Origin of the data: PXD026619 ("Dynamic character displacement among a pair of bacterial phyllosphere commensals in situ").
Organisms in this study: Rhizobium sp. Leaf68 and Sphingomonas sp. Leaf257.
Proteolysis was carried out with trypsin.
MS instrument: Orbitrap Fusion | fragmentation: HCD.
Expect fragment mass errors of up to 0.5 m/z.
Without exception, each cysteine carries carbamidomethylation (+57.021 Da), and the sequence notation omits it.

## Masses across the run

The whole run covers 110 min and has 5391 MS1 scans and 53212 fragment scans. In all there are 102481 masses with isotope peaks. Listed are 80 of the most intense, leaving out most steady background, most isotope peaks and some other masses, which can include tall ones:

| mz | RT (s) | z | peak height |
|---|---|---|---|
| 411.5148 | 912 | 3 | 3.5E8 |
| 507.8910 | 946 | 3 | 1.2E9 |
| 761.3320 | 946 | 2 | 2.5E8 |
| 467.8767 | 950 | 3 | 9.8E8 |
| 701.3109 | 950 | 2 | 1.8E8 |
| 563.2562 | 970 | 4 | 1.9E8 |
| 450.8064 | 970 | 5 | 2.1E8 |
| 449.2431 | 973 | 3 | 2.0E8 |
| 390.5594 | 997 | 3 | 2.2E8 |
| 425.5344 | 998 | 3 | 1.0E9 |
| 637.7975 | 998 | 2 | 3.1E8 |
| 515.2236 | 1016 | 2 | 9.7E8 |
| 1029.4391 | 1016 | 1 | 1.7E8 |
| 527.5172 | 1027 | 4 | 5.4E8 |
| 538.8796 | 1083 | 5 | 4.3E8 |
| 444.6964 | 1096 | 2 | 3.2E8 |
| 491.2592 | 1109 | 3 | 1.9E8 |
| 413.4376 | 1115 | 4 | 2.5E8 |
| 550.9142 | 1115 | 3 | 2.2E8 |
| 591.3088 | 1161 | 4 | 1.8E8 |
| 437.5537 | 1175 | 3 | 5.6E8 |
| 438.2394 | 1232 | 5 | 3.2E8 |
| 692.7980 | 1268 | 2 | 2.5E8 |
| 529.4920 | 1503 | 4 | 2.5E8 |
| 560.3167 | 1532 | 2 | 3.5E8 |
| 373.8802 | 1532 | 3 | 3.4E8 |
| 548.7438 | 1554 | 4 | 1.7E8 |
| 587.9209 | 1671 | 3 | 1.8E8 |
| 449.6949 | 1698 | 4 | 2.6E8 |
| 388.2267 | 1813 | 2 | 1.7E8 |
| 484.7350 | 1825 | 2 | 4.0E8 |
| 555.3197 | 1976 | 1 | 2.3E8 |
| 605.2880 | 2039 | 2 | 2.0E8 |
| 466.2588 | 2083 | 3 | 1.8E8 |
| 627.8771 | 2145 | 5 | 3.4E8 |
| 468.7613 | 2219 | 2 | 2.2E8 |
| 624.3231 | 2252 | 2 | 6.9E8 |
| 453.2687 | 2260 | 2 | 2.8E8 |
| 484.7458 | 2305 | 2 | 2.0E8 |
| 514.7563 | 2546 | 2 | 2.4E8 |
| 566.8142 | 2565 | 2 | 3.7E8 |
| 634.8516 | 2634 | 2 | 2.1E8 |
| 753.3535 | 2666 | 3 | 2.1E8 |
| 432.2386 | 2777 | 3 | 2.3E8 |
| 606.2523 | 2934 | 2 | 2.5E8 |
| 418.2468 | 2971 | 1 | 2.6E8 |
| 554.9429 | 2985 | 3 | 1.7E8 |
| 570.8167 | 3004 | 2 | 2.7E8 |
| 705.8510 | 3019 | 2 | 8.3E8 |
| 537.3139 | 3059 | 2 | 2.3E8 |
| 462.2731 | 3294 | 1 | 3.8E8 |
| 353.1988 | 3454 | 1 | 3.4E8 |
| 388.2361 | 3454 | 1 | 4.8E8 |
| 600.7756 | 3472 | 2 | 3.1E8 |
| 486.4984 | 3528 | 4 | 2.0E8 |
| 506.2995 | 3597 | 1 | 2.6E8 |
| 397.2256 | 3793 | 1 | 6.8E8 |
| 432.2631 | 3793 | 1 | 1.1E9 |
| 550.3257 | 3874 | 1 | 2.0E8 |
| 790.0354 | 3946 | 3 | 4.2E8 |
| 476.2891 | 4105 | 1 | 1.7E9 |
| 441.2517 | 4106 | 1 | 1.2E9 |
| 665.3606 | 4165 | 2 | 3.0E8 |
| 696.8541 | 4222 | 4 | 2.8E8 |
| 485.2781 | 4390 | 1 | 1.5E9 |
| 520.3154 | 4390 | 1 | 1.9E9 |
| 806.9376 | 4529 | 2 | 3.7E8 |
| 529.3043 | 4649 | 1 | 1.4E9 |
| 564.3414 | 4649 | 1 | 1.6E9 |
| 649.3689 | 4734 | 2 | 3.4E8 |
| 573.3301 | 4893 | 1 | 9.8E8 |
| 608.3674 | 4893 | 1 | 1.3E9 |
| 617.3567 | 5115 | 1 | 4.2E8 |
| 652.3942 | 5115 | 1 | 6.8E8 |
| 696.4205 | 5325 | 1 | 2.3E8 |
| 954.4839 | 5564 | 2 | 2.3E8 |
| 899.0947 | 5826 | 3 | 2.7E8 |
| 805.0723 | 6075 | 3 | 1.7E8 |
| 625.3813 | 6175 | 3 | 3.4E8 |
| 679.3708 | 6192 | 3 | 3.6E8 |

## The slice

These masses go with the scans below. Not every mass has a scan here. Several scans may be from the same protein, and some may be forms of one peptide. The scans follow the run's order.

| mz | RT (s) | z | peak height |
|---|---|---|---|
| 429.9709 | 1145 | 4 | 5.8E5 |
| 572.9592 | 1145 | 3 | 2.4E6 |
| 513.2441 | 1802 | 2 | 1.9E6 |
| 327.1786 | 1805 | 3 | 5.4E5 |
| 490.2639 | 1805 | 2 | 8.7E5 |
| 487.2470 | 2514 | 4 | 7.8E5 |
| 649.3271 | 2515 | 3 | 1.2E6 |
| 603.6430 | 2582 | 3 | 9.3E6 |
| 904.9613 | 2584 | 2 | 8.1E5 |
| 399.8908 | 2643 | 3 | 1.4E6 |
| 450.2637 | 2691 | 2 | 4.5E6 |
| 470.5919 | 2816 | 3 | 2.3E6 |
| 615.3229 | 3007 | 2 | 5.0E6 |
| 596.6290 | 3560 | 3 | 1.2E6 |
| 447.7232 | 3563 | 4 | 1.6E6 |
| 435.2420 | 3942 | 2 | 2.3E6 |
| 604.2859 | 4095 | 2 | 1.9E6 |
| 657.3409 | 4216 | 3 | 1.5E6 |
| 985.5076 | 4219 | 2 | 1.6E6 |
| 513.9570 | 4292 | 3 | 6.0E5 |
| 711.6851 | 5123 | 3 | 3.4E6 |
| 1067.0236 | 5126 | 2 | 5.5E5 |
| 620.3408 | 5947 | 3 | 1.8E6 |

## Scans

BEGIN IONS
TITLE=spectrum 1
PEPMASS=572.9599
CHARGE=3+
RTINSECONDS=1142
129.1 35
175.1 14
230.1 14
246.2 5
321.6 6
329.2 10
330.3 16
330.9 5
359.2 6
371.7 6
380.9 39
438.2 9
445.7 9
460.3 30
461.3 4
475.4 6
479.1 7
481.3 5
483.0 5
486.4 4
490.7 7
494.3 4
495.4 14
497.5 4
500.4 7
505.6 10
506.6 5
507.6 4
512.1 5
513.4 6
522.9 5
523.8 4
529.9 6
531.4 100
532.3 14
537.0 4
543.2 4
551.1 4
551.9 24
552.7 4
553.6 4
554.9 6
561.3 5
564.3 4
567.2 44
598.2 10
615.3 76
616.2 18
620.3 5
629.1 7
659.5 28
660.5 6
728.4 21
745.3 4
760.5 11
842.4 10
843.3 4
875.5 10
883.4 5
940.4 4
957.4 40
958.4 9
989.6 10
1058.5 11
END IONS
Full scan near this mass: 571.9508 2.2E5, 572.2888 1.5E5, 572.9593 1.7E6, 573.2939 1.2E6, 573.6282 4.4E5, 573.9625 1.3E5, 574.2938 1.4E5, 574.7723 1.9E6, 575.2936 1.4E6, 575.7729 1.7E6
Interpretation: RGDNGDINDTKATIAR
How sure: 0.99
From: M3 family metallopeptidase (HKX05_02030, A0A7Y7UNU3, Sphingomonas sanguinis)
Peak annotations: 129.1 [a1]; 175.1 [y1]; 246.2 [y2]; 329.2 [b3]; 330.3 [y6^2+]; 359.2 [y3]; 380.9 [y7^2+]; 438.2 [y8^2+]; 460.3 [y4]; 461.3 [y4 13C]; 479.1 [b9^2+]; 495.4 [y9^2+]; 500.4 [b5]; 513.4 [y5-18]; 529.9 [b10^2+]; 531.4 [y5]; 532.3 [y5 13C]; 551.9 [y10^2+]; 567.2 [precursor-18^3+]; 598.2 [b6-17]; 615.3 [b6]; 616.2 [b6 13C]; 620.3 [b12-18^2+]; 659.5 [y6]; 660.5 [y6 13C]; 728.4 [b7]; 760.5 [y7]; 842.4 [b8]; 843.3 [b8 13C]; 875.5 [y8]; 940.4 [b9-17]; 957.4 [b9]; 958.4 [b9 13C]; 989.6 [y9]; 1058.5 [b10]

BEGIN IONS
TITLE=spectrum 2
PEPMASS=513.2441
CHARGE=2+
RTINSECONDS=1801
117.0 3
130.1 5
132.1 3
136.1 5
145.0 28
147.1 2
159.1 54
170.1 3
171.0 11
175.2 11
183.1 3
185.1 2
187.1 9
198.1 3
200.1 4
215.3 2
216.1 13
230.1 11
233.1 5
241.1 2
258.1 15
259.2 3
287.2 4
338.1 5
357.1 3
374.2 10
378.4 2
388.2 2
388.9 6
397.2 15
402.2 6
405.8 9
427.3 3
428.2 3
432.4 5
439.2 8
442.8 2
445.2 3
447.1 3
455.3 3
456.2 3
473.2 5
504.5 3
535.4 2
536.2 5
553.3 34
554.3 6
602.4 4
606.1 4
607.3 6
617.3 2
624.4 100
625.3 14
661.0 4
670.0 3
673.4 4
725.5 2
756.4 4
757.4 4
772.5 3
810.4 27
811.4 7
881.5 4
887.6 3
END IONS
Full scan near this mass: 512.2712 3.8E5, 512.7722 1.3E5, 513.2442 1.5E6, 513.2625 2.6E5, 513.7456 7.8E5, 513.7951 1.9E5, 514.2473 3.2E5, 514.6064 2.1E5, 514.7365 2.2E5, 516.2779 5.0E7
Interpretation: SGAWANTYR
How sure: 0.99
From: M3 family metallopeptidase (HKX05_02030, A0A7Y7UNU3, Sphingomonas sanguinis)
Peak annotations: 117.0 [a2]; 136.1 [imm. Y]; 145.0 [b2]; 159.1 [imm. W]; 175.2 [y1]; 198.1 [b3-18]; 216.1 [b3]; 338.1 [y2]; 374.2 [a4]; 402.2 [b4]; 405.8 [y6^2+]; 439.2 [y3]; 445.2 [a5]; 455.3 [b5-18]; 473.2 [b5]; 536.2 [y4-17]; 553.3 [y4]; 554.3 [y4 13C]; 607.3 [y5-17]; 624.4 [y5]; 625.3 [y5 13C]; 810.4 [y6]; 811.4 [y6 13C]; 881.5 [y7]

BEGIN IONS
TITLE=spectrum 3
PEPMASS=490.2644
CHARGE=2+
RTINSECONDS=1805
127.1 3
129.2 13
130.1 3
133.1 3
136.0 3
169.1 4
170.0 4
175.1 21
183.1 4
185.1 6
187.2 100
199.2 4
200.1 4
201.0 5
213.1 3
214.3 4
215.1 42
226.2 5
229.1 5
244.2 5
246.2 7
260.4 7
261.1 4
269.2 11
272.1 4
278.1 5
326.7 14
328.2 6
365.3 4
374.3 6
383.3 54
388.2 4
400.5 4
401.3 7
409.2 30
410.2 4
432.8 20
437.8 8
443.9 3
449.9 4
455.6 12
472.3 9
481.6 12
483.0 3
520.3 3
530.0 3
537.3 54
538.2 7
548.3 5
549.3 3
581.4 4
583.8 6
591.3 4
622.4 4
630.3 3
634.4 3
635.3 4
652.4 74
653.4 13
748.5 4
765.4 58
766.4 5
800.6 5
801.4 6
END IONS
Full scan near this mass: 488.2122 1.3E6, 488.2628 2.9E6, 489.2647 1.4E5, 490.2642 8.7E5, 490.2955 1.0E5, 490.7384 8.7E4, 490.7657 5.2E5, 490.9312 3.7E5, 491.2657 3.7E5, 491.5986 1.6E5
Interpretation: DVLDKYAR
How sure: 0.99
From: M3 family metallopeptidase (HKX05_02030, A0A7Y7UNU3, Sphingomonas sanguinis)
Peak annotations: 136.0 [imm. Y]; 175.1 [y1]; 187.2 [a2]; 215.1 [b2]; 229.1 [y2-17]; 246.2 [y2]; 269.2 [y4^2+]; 326.7 [y5^2+]; 328.2 [b3]; 383.3 [y6^2+]; 409.2 [y3]; 410.2 [y3 13C]; 432.8 [y7^2+]; 481.6 [precursor-18^2+]; 520.3 [y4-17]; 537.3 [y4]; 538.2 [y4 13C]; 634.4 [y5-18]; 635.3 [y5-17]; 652.4 [y5]; 653.4 [y5 13C]; 765.4 [y6]; 766.4 [y6 13C]

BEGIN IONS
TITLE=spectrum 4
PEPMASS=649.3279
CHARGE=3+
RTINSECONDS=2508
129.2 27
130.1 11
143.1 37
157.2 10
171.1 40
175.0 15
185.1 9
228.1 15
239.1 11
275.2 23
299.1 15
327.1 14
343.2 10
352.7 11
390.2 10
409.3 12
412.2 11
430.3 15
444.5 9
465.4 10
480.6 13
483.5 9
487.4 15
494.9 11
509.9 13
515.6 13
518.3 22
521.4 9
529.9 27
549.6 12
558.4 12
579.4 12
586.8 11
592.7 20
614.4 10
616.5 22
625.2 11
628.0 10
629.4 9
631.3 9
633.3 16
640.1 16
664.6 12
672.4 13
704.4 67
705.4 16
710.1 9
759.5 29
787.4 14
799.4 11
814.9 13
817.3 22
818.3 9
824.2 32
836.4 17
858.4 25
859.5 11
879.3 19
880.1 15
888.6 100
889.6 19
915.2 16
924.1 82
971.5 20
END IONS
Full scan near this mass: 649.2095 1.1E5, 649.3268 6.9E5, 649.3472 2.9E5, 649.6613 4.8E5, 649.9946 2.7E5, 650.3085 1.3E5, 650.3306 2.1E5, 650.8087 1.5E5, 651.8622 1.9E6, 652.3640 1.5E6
Interpretation: VAEEVRDMQAIADKDGAK
How sure: 0.99
From: a variant or close relative of M3 family metallopeptidase (HKX05_02030, A0A7Y7UNU3, Sphingomonas sanguinis)
Peak annotations: 143.1 [a2]; 171.1 [b2]; 275.2 [y3]; 352.7 [y7^2+]; 390.2 [y4]; 518.3 [y5]; 529.9 [b9^2+]; 633.3 [y6]; 704.4 [y7]; 705.4 [y7 13C]; 710.1 [y13^2+]; 759.5 [y14^2+]; 799.4 [b7]; 817.3 [y8]; 818.3 [y8 13C]; 824.2 [y15^2+]; 836.4 [b15^2+]; 888.6 [y16^2+]; 924.1 [y17^2+]

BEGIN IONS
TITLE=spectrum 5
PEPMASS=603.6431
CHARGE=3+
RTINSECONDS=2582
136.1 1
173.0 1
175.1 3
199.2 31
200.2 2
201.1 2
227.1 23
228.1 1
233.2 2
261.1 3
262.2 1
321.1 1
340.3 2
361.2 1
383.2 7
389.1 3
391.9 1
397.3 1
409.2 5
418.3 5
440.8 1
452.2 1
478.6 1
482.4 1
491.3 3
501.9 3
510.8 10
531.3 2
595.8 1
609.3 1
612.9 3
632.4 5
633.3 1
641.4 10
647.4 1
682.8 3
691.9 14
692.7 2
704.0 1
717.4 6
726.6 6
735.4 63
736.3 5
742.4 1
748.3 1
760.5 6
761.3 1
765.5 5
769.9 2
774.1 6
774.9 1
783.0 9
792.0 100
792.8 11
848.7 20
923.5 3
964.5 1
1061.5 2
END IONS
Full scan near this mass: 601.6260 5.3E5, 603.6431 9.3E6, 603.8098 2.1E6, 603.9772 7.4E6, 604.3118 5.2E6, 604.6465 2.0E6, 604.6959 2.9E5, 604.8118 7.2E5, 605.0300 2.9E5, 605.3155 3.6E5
Interpretation: ILLSTGNETDRAEAYR
How sure: 0.99
From: M3 family metallopeptidase (HKX05_02030, A0A7Y7UNU3, Sphingomonas sanguinis)
Peak annotations: 175.1 [y1]; 199.2 [a2]; 227.1 [b2]; 383.2 [y6^2+]; 491.3 [y8^2+]; 612.9 [y10^2+]; 632.4 [y11-18^2+]; 641.4 [y11^2+]; 682.8 [y12-18^2+]; 691.9 [y12^2+ or b13-18^2+]; 735.4 [y13^2+]; 765.5 [y6]; 783.0 [y14-18^2+]; 792.0 [y14^2+]; 848.7 [y15^2+]

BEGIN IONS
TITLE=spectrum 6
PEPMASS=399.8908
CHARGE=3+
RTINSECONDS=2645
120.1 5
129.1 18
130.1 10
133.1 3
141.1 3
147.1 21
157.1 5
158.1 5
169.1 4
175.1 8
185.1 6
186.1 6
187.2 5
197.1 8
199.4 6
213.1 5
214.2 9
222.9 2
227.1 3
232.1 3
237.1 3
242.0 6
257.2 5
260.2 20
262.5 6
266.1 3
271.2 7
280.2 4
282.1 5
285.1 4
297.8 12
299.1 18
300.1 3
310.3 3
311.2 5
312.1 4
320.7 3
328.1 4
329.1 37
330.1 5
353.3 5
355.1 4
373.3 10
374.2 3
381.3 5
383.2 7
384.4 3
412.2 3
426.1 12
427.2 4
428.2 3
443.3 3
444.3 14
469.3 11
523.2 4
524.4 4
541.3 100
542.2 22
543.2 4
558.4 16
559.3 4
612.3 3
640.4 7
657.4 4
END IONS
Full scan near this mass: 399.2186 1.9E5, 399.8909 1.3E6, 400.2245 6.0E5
Interpretation: GRDPDVNALLK
How sure: 0.99
From: M3 family metallopeptidase (HKX05_02030, A0A7Y7UNU3, Sphingomonas sanguinis)
Peak annotations: 129.1 [y1-18]; 147.1 [y1]; 186.1 [a2]; 214.2 [b2]; 260.2 [y2]; 329.1 [b3]; 373.3 [y3]; 374.2 [y3 13C]; 426.1 [b4]; 427.2 [b4 13C]; 444.3 [y4]; 541.3 [b5]; 542.2 [b5 13C]; 558.4 [y5]; 559.3 [y5 13C]; 640.4 [b6]; 657.4 [y6]

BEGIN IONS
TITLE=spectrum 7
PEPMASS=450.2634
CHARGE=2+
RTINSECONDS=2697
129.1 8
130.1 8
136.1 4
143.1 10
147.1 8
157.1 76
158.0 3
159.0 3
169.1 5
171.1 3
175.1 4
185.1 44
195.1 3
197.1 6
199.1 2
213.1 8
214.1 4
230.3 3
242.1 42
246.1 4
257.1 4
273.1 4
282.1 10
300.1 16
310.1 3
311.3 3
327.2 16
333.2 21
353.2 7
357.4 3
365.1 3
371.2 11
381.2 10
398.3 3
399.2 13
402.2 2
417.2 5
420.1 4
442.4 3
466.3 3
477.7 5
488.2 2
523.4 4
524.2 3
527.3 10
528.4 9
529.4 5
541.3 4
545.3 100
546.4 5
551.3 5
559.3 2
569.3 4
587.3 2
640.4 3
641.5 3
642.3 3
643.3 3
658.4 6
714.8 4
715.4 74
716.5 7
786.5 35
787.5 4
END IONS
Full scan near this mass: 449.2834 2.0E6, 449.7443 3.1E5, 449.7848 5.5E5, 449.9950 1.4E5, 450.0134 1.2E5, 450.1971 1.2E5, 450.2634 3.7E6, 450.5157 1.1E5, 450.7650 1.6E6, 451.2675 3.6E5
Interpretation: LAGLPDSVK
How sure: 0.99
From: M3 family metallopeptidase (HKX05_02030, A0A7Y7UNU3, Sphingomonas sanguinis)
Peak annotations: 129.1 [y1-18]; 147.1 [y1]; 157.1 [a2]; 185.1 [b2]; 242.1 [b3]; 246.1 [y2]; 327.2 [a4]; 333.2 [y3]; 527.3 [y5-18]; 545.3 [y5]; 546.4 [y5 13C]; 640.4 [y6-18]; 658.4 [y6]; 715.4 [y7]; 716.5 [y7 13C]; 786.5 [y8]; 787.5 [y8 13C]

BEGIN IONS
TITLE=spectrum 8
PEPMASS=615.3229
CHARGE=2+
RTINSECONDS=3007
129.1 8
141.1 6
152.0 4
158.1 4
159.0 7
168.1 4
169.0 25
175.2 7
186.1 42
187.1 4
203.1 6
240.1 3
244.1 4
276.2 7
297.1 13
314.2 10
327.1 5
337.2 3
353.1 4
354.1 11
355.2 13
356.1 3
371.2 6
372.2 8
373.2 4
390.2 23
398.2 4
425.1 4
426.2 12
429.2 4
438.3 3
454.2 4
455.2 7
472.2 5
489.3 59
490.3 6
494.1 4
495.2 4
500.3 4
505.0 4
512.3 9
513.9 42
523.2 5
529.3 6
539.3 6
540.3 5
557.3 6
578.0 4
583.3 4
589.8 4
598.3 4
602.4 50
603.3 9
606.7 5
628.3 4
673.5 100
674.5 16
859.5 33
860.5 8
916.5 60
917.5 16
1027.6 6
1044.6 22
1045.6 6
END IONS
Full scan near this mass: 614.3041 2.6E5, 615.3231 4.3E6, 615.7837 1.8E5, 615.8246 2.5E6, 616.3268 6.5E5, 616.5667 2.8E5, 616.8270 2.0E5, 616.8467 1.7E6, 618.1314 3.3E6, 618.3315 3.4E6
Interpretation: GQQGWAIVNTR
How sure: 0.99
From: M3 family metallopeptidase (HKX05_02030, A0A7Y7UNU3, Sphingomonas sanguinis)
Peak annotations: 168.1 [b2-18]; 169.0 [b2-17]; 175.2 [y1]; 186.1 [b2]; 276.2 [y2]; 297.1 [b3-17]; 314.2 [b3]; 337.2 [y6^2+]; 353.1 [b4-18]; 354.1 [b4-17]; 371.2 [b4]; 372.2 [y3-18]; 390.2 [y3]; 472.2 [y4-17]; 489.3 [y4]; 490.3 [y4 13C]; 513.9 [y9-18^2+]; 529.3 [a5]; 539.3 [b5-18]; 557.3 [b5]; 602.4 [y5]; 603.3 [y5 13C]; 628.3 [b6]; 673.5 [y6]; 674.5 [y6 13C]; 859.5 [y7]; 860.5 [y7 13C]; 916.5 [y8]; 917.5 [y8 13C]; 1044.6 [y9]; 1045.6 [y9 13C]

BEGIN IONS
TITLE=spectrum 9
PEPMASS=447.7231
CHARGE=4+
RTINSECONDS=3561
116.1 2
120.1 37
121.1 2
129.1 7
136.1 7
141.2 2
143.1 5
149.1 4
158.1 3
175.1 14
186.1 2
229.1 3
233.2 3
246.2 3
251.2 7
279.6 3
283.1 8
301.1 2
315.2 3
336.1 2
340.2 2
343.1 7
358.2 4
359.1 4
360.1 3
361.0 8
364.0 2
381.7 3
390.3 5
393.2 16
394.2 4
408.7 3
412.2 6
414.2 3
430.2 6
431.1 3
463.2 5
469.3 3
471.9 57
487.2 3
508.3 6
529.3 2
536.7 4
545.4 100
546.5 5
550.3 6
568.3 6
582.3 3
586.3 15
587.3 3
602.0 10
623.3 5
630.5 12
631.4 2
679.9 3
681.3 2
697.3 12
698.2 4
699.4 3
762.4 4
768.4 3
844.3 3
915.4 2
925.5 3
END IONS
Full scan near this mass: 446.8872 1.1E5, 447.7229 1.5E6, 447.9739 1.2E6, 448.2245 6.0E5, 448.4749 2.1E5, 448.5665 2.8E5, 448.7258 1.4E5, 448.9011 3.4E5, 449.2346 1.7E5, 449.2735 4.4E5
Interpretation: N(+0.98)GKEVGLFYRDDFAR
How sure: 0.99
From: M3 family metallopeptidase (HKX05_02030, A0A7Y7UNU3, Sphingomonas sanguinis)
Peak annotations: 120.1 [imm. F]; 136.1 [imm. Y]; 158.1 [y1-17]; 175.1 [y1]; 229.1 [y2-17]; 246.2 [y2]; 283.1 [b3-18]; 301.1 [b3]; 393.2 [y3]; 394.2 [y3 13C]; 412.2 [b4-18]; 430.2 [b4]; 471.9 [y7^2+]; 508.3 [y4]; 529.3 [b5]; 545.4 [y8^2+]; 568.3 [b6-18]; 586.3 [b6]; 587.3 [b6 13C]; 602.0 [y9^2+]; 623.3 [y5]; 630.5 [y10^2+]; 679.9 [y11^2+]

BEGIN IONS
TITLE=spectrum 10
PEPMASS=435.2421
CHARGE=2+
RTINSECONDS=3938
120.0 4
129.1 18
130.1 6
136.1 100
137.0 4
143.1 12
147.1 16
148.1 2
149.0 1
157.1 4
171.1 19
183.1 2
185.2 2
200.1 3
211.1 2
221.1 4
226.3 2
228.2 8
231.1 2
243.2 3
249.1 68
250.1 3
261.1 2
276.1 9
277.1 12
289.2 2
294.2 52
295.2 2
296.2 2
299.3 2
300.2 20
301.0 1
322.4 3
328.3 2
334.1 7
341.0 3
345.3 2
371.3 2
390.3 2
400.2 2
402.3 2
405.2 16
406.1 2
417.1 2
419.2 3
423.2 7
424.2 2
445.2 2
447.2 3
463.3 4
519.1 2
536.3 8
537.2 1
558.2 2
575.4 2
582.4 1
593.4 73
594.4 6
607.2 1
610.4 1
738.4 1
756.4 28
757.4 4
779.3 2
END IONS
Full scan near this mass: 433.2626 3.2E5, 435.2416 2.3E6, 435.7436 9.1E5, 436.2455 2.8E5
Interpretation: LYGLEFK
How sure: 0.99
From: M3 family metallopeptidase (HKX05_02030, A0A7Y7UNU3, Sphingomonas sanguinis)
Peak annotations: 120.0 [imm. F]; 129.1 [y1-18]; 136.1 [imm. Y]; 147.1 [y1]; 249.1 [a2]; 276.1 [y2-18]; 277.1 [b2]; 294.2 [y2]; 334.1 [b3]; 405.2 [y3-18]; 406.1 [y3-18 13C]; 423.2 [y3]; 424.2 [y3 13C]; 447.2 [b4]; 536.3 [y4]; 537.2 [y4 13C]; 593.4 [y5]; 594.4 [y5 13C]; 756.4 [y6]; 757.4 [y6 13C]

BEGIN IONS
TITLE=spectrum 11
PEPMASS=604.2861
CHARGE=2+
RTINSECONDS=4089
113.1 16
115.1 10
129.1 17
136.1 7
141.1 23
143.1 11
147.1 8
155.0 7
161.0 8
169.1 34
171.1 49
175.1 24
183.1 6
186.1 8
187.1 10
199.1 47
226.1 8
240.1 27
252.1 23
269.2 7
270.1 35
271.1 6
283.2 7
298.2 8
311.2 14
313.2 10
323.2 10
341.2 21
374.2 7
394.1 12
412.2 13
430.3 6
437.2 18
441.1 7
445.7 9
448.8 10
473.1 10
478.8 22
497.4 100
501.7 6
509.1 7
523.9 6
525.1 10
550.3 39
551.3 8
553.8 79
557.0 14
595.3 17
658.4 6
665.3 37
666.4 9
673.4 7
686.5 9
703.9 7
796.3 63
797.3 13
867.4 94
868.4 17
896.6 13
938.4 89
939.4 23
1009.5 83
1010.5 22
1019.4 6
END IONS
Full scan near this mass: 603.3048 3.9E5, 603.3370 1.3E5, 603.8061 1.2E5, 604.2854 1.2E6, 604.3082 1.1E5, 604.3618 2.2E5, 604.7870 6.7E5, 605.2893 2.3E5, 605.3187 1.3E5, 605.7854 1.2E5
Interpretation: TPAAAMDLMMR
How sure: 0.99
From: M3 family metallopeptidase (HKX05_02030, A0A7Y7UNU3, Sphingomonas sanguinis)
Peak annotations: 171.1 [a2]; 175.1 [y1]; 199.1 [b2]; 252.1 [b3-18]; 270.1 [b3]; 313.2 [a4]; 323.2 [b4-18]; 341.2 [b4]; 394.1 [b5-18]; 412.2 [b5]; 437.2 [y3]; 550.3 [y4]; 551.3 [y4 13C]; 553.8 [y10^2+]; 595.3 [precursor-18^2+]; 658.4 [b7]; 665.3 [y5]; 666.4 [y5 13C]; 796.3 [y6]; 797.3 [y6 13C]; 867.4 [y7]; 868.4 [y7 13C]; 938.4 [y8]; 939.4 [y8 13C]; 1009.5 [y9]; 1010.5 [y9 13C]

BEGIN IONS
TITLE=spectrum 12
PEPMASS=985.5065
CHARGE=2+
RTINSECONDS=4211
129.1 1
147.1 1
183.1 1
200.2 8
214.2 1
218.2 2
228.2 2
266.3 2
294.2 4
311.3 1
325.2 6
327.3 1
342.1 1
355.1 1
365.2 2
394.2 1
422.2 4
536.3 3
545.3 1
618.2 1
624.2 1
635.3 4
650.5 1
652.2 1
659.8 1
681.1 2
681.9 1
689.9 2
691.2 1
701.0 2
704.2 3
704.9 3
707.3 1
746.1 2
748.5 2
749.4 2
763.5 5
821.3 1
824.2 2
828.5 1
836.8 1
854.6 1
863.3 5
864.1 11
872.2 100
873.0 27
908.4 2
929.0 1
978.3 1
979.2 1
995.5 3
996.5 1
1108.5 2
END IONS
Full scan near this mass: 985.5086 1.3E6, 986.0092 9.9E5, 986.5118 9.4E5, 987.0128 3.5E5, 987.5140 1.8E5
Interpretation: NLPPVQNVLSSNNNNFAK
How sure: 0.99
From: M3 family metallopeptidase (HKX05_02030, A0A7Y7UNU3, Sphingomonas sanguinis)
Peak annotations: 228.2 [b2]; 325.2 [b3]; 365.2 [y3]; 422.2 [b4]; 763.5 [b7]; 872.2 [y16^2+]; 995.5 [y9]; 996.5 [y9 13C]

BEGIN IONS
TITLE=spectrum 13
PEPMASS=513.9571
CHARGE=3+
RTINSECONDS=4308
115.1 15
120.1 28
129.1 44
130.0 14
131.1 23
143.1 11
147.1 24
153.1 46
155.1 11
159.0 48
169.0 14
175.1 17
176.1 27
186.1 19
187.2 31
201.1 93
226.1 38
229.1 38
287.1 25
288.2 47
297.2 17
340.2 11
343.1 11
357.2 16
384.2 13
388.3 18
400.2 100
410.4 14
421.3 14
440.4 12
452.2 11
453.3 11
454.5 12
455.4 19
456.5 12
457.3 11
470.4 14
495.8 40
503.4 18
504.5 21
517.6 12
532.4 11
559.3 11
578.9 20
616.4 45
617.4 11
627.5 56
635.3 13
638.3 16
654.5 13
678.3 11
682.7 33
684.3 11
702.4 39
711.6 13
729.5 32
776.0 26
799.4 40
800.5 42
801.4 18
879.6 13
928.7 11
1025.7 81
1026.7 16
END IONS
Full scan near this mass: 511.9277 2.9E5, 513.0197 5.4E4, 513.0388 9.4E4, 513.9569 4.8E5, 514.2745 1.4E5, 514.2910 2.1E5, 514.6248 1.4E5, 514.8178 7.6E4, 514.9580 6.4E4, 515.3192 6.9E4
Interpretation: TGQPMPQALLDKIK
How sure: 0.99
From: M3 family metallopeptidase (HKX05_02030, A0A7Y7UNU3, Sphingomonas sanguinis)
Peak annotations: 129.1 [y1-18]; 131.1 [a2]; 147.1 [y1]; 159.0 [b2]; 287.1 [b3]; 384.2 [b4]; 388.3 [y3]; 503.4 [y4]; 504.5 [y9-18^2+]; 578.9 [y10^2+]; 616.4 [y5]; 617.4 [y5 13C]; 627.5 [y11^2+]; 729.5 [y6]; 800.5 [y7]; 801.4 [y7 13C]; 928.7 [y8]; 1025.7 [y9]; 1026.7 [y9 13C]

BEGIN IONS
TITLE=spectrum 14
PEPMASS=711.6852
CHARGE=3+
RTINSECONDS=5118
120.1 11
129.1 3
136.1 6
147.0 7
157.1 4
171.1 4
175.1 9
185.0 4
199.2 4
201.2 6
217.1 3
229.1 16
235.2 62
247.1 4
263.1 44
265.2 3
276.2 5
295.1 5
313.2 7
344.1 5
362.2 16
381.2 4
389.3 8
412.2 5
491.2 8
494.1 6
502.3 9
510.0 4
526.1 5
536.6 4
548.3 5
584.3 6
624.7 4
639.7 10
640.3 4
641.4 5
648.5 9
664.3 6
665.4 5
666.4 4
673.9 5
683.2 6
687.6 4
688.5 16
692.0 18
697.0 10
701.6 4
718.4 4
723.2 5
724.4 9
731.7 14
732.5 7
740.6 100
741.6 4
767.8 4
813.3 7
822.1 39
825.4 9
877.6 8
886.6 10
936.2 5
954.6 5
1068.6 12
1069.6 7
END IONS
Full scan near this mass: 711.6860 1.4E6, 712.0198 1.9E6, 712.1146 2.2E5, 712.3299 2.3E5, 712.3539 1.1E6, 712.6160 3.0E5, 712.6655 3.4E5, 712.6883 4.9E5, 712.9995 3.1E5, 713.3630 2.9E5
Interpretation: DFVEYPSQVNEHWLLTR
How sure: 0.99
From: M3 family metallopeptidase (HKX05_02030, A0A7Y7UNU3, Sphingomonas sanguinis)
Peak annotations: 120.1 [imm. F]; 136.1 [imm. Y]; 157.1 [y1-18]; 175.1 [y1]; 235.2 [a2]; 263.1 [b2]; 276.2 [y2]; 362.2 [b3]; 389.3 [y3]; 491.2 [b4]; 502.3 [y4]; 584.3 [y9^2+]; 648.5 [y10^2+]; 688.5 [y5]; 692.0 [y11^2+]; 740.6 [y12^2+]; 822.1 [y13^2+]; 825.4 [y6]; 877.6 [y14-18^2+]; 886.6 [y14^2+]; 936.2 [y15^2+]; 954.6 [y7]; 1068.6 [y8]; 1069.6 [y8 13C]

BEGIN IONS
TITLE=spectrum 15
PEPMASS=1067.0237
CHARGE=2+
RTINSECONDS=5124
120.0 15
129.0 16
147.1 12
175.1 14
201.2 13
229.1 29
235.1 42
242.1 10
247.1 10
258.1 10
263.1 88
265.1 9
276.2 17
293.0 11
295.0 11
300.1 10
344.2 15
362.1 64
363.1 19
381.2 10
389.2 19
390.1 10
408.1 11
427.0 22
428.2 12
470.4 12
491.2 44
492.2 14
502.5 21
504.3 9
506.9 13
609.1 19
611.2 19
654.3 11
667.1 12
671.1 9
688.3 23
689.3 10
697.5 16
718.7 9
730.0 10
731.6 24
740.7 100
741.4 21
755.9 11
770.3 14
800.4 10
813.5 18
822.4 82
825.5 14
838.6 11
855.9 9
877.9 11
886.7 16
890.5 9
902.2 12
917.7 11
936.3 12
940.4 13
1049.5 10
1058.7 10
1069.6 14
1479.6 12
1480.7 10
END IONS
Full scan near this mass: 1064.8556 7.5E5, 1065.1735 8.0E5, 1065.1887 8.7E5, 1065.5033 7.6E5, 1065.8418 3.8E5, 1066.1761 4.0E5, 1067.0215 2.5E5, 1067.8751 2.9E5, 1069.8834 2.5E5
Same neutral mass as scan 14, at another charge and at about the same time. Shared peaks include that scan's b4, y1, y2, y3, y5, y6, y12^2+ and y13^2+.
Interpretation: DFVEYPSQVNEHWLLTR
How sure: 0.99
From: M3 family metallopeptidase (HKX05_02030, A0A7Y7UNU3, Sphingomonas sanguinis)
Peak annotations: 120.0 [imm. F]; 175.1 [y1]; 235.1 [a2]; 258.1 [y2-18]; 263.1 [b2]; 276.2 [y2]; 344.2 [b3-18]; 362.1 [b3]; 363.1 [b3 13C]; 389.2 [y3]; 491.2 [b4]; 492.2 [b4 13C]; 654.3 [b5]; 688.3 [y5]; 689.3 [y5 13C]; 740.7 [y12^2+]; 822.4 [y13^2+]; 825.5 [y6]; 1479.6 [y12]; 1480.7 [y12 13C]

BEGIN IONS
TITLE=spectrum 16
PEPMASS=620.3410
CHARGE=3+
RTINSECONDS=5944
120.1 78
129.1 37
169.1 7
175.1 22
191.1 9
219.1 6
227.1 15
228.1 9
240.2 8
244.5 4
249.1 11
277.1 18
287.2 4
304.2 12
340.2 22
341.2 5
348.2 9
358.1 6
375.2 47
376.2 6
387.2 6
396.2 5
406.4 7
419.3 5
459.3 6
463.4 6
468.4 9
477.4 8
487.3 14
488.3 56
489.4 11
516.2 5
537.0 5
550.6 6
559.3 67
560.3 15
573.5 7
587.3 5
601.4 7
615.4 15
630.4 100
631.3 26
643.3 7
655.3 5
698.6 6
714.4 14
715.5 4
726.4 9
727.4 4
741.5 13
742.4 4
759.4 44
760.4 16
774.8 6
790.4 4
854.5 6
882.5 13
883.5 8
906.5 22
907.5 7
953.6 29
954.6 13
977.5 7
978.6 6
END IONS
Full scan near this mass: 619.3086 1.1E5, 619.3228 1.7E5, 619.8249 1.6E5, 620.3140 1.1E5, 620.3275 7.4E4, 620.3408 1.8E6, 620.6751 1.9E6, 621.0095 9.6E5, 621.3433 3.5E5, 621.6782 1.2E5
Interpretation: VKPELFPAAFEAALAER
How sure: 0.99
From: M3 family metallopeptidase (HKX05_02030, A0A7Y7UNU3, Sphingomonas sanguinis)
Peak annotations: 120.1 [imm. F]; 175.1 [y1]; 287.2 [y2-17]; 304.2 [y2]; 358.1 [y3-17]; 375.2 [y3]; 376.2 [y3 13C]; 406.4 [b7^2+]; 468.4 [b9-18^2+]; 477.4 [b9^2+]; 488.3 [y4]; 559.3 [y5]; 560.3 [y5 13C]; 573.5 [y11^2+]; 615.4 [b11^2+]; 630.4 [y6]; 631.3 [y6 13C]; 714.4 [b6]; 715.5 [b6 13C]; 741.5 [y7-18]; 759.4 [y7]; 760.4 [y7 13C]; 882.5 [b8]; 883.5 [b8 13C]; 906.5 [y8]; 907.5 [y8 13C]; 953.6 [b9]; 954.6 [b9 13C]; 977.5 [y9]; 978.6 [y9 13C]

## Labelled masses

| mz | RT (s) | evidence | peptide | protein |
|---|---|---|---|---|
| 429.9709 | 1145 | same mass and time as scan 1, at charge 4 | RGDNGDINDTKATIAR | M3 family metallopeptidase (A0A7Y7UNU3) |
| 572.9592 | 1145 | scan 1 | RGDNGDINDTKATIAR | M3 family metallopeptidase (A0A7Y7UNU3) |
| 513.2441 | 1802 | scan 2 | SGAWANTYR | M3 family metallopeptidase (A0A7Y7UNU3) |
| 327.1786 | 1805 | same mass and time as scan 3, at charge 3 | DVLDKYAR | M3 family metallopeptidase (A0A7Y7UNU3) |
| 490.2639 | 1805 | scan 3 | DVLDKYAR | M3 family metallopeptidase (A0A7Y7UNU3) |
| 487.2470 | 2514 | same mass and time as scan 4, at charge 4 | VAEEVRDMQAIADKDGAK | a variant or close relative of M3 family metallopeptidase (A0A7Y7UNU3) |
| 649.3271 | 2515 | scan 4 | VAEEVRDMQAIADKDGAK | a variant or close relative of M3 family metallopeptidase (A0A7Y7UNU3) |
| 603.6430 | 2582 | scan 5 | ILLSTGNETDRAEAYR | M3 family metallopeptidase (A0A7Y7UNU3) |
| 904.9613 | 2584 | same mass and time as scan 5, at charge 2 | ILLSTGNETDRAEAYR | M3 family metallopeptidase (A0A7Y7UNU3) |
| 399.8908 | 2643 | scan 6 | GRDPDVNALLK | M3 family metallopeptidase (A0A7Y7UNU3) |
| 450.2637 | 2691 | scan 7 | LAGLPDSVK | M3 family metallopeptidase (A0A7Y7UNU3) |
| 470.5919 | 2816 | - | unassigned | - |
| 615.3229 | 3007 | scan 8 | GQQGWAIVNTR | M3 family metallopeptidase (A0A7Y7UNU3) |
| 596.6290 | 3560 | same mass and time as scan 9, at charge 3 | N(+0.98)GKEVGLFYRDDFAR | M3 family metallopeptidase (A0A7Y7UNU3) |
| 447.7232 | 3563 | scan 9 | N(+0.98)GKEVGLFYRDDFAR | M3 family metallopeptidase (A0A7Y7UNU3) |
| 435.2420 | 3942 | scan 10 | LYGLEFK | M3 family metallopeptidase (A0A7Y7UNU3) |
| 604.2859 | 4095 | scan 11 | TPAAAMDLMMR | M3 family metallopeptidase (A0A7Y7UNU3) |
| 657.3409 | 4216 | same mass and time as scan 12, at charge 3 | NLPPVQNVLSSNNNNFAK | M3 family metallopeptidase (A0A7Y7UNU3) |
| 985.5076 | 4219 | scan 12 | NLPPVQNVLSSNNNNFAK | M3 family metallopeptidase (A0A7Y7UNU3) |
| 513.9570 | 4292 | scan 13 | TGQPMPQALLDKIK | M3 family metallopeptidase (A0A7Y7UNU3) |
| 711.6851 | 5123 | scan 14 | DFVEYPSQVNEHWLLTR | M3 family metallopeptidase (A0A7Y7UNU3) |
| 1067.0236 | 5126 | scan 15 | DFVEYPSQVNEHWLLTR | M3 family metallopeptidase (A0A7Y7UNU3) |
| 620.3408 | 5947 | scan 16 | VKPELFPAAFEAALAER | M3 family metallopeptidase (A0A7Y7UNU3) |

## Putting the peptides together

- Scans 1, 2, 3, 4, 5, 6, 7, 8, 9, 10, 11, 12, 13, 14, 15 and 16: 15 peptides of M3 family metallopeptidase (HKX05_02030, A0A7Y7UNU3, Sphingomonas sanguinis) or of its close relatives.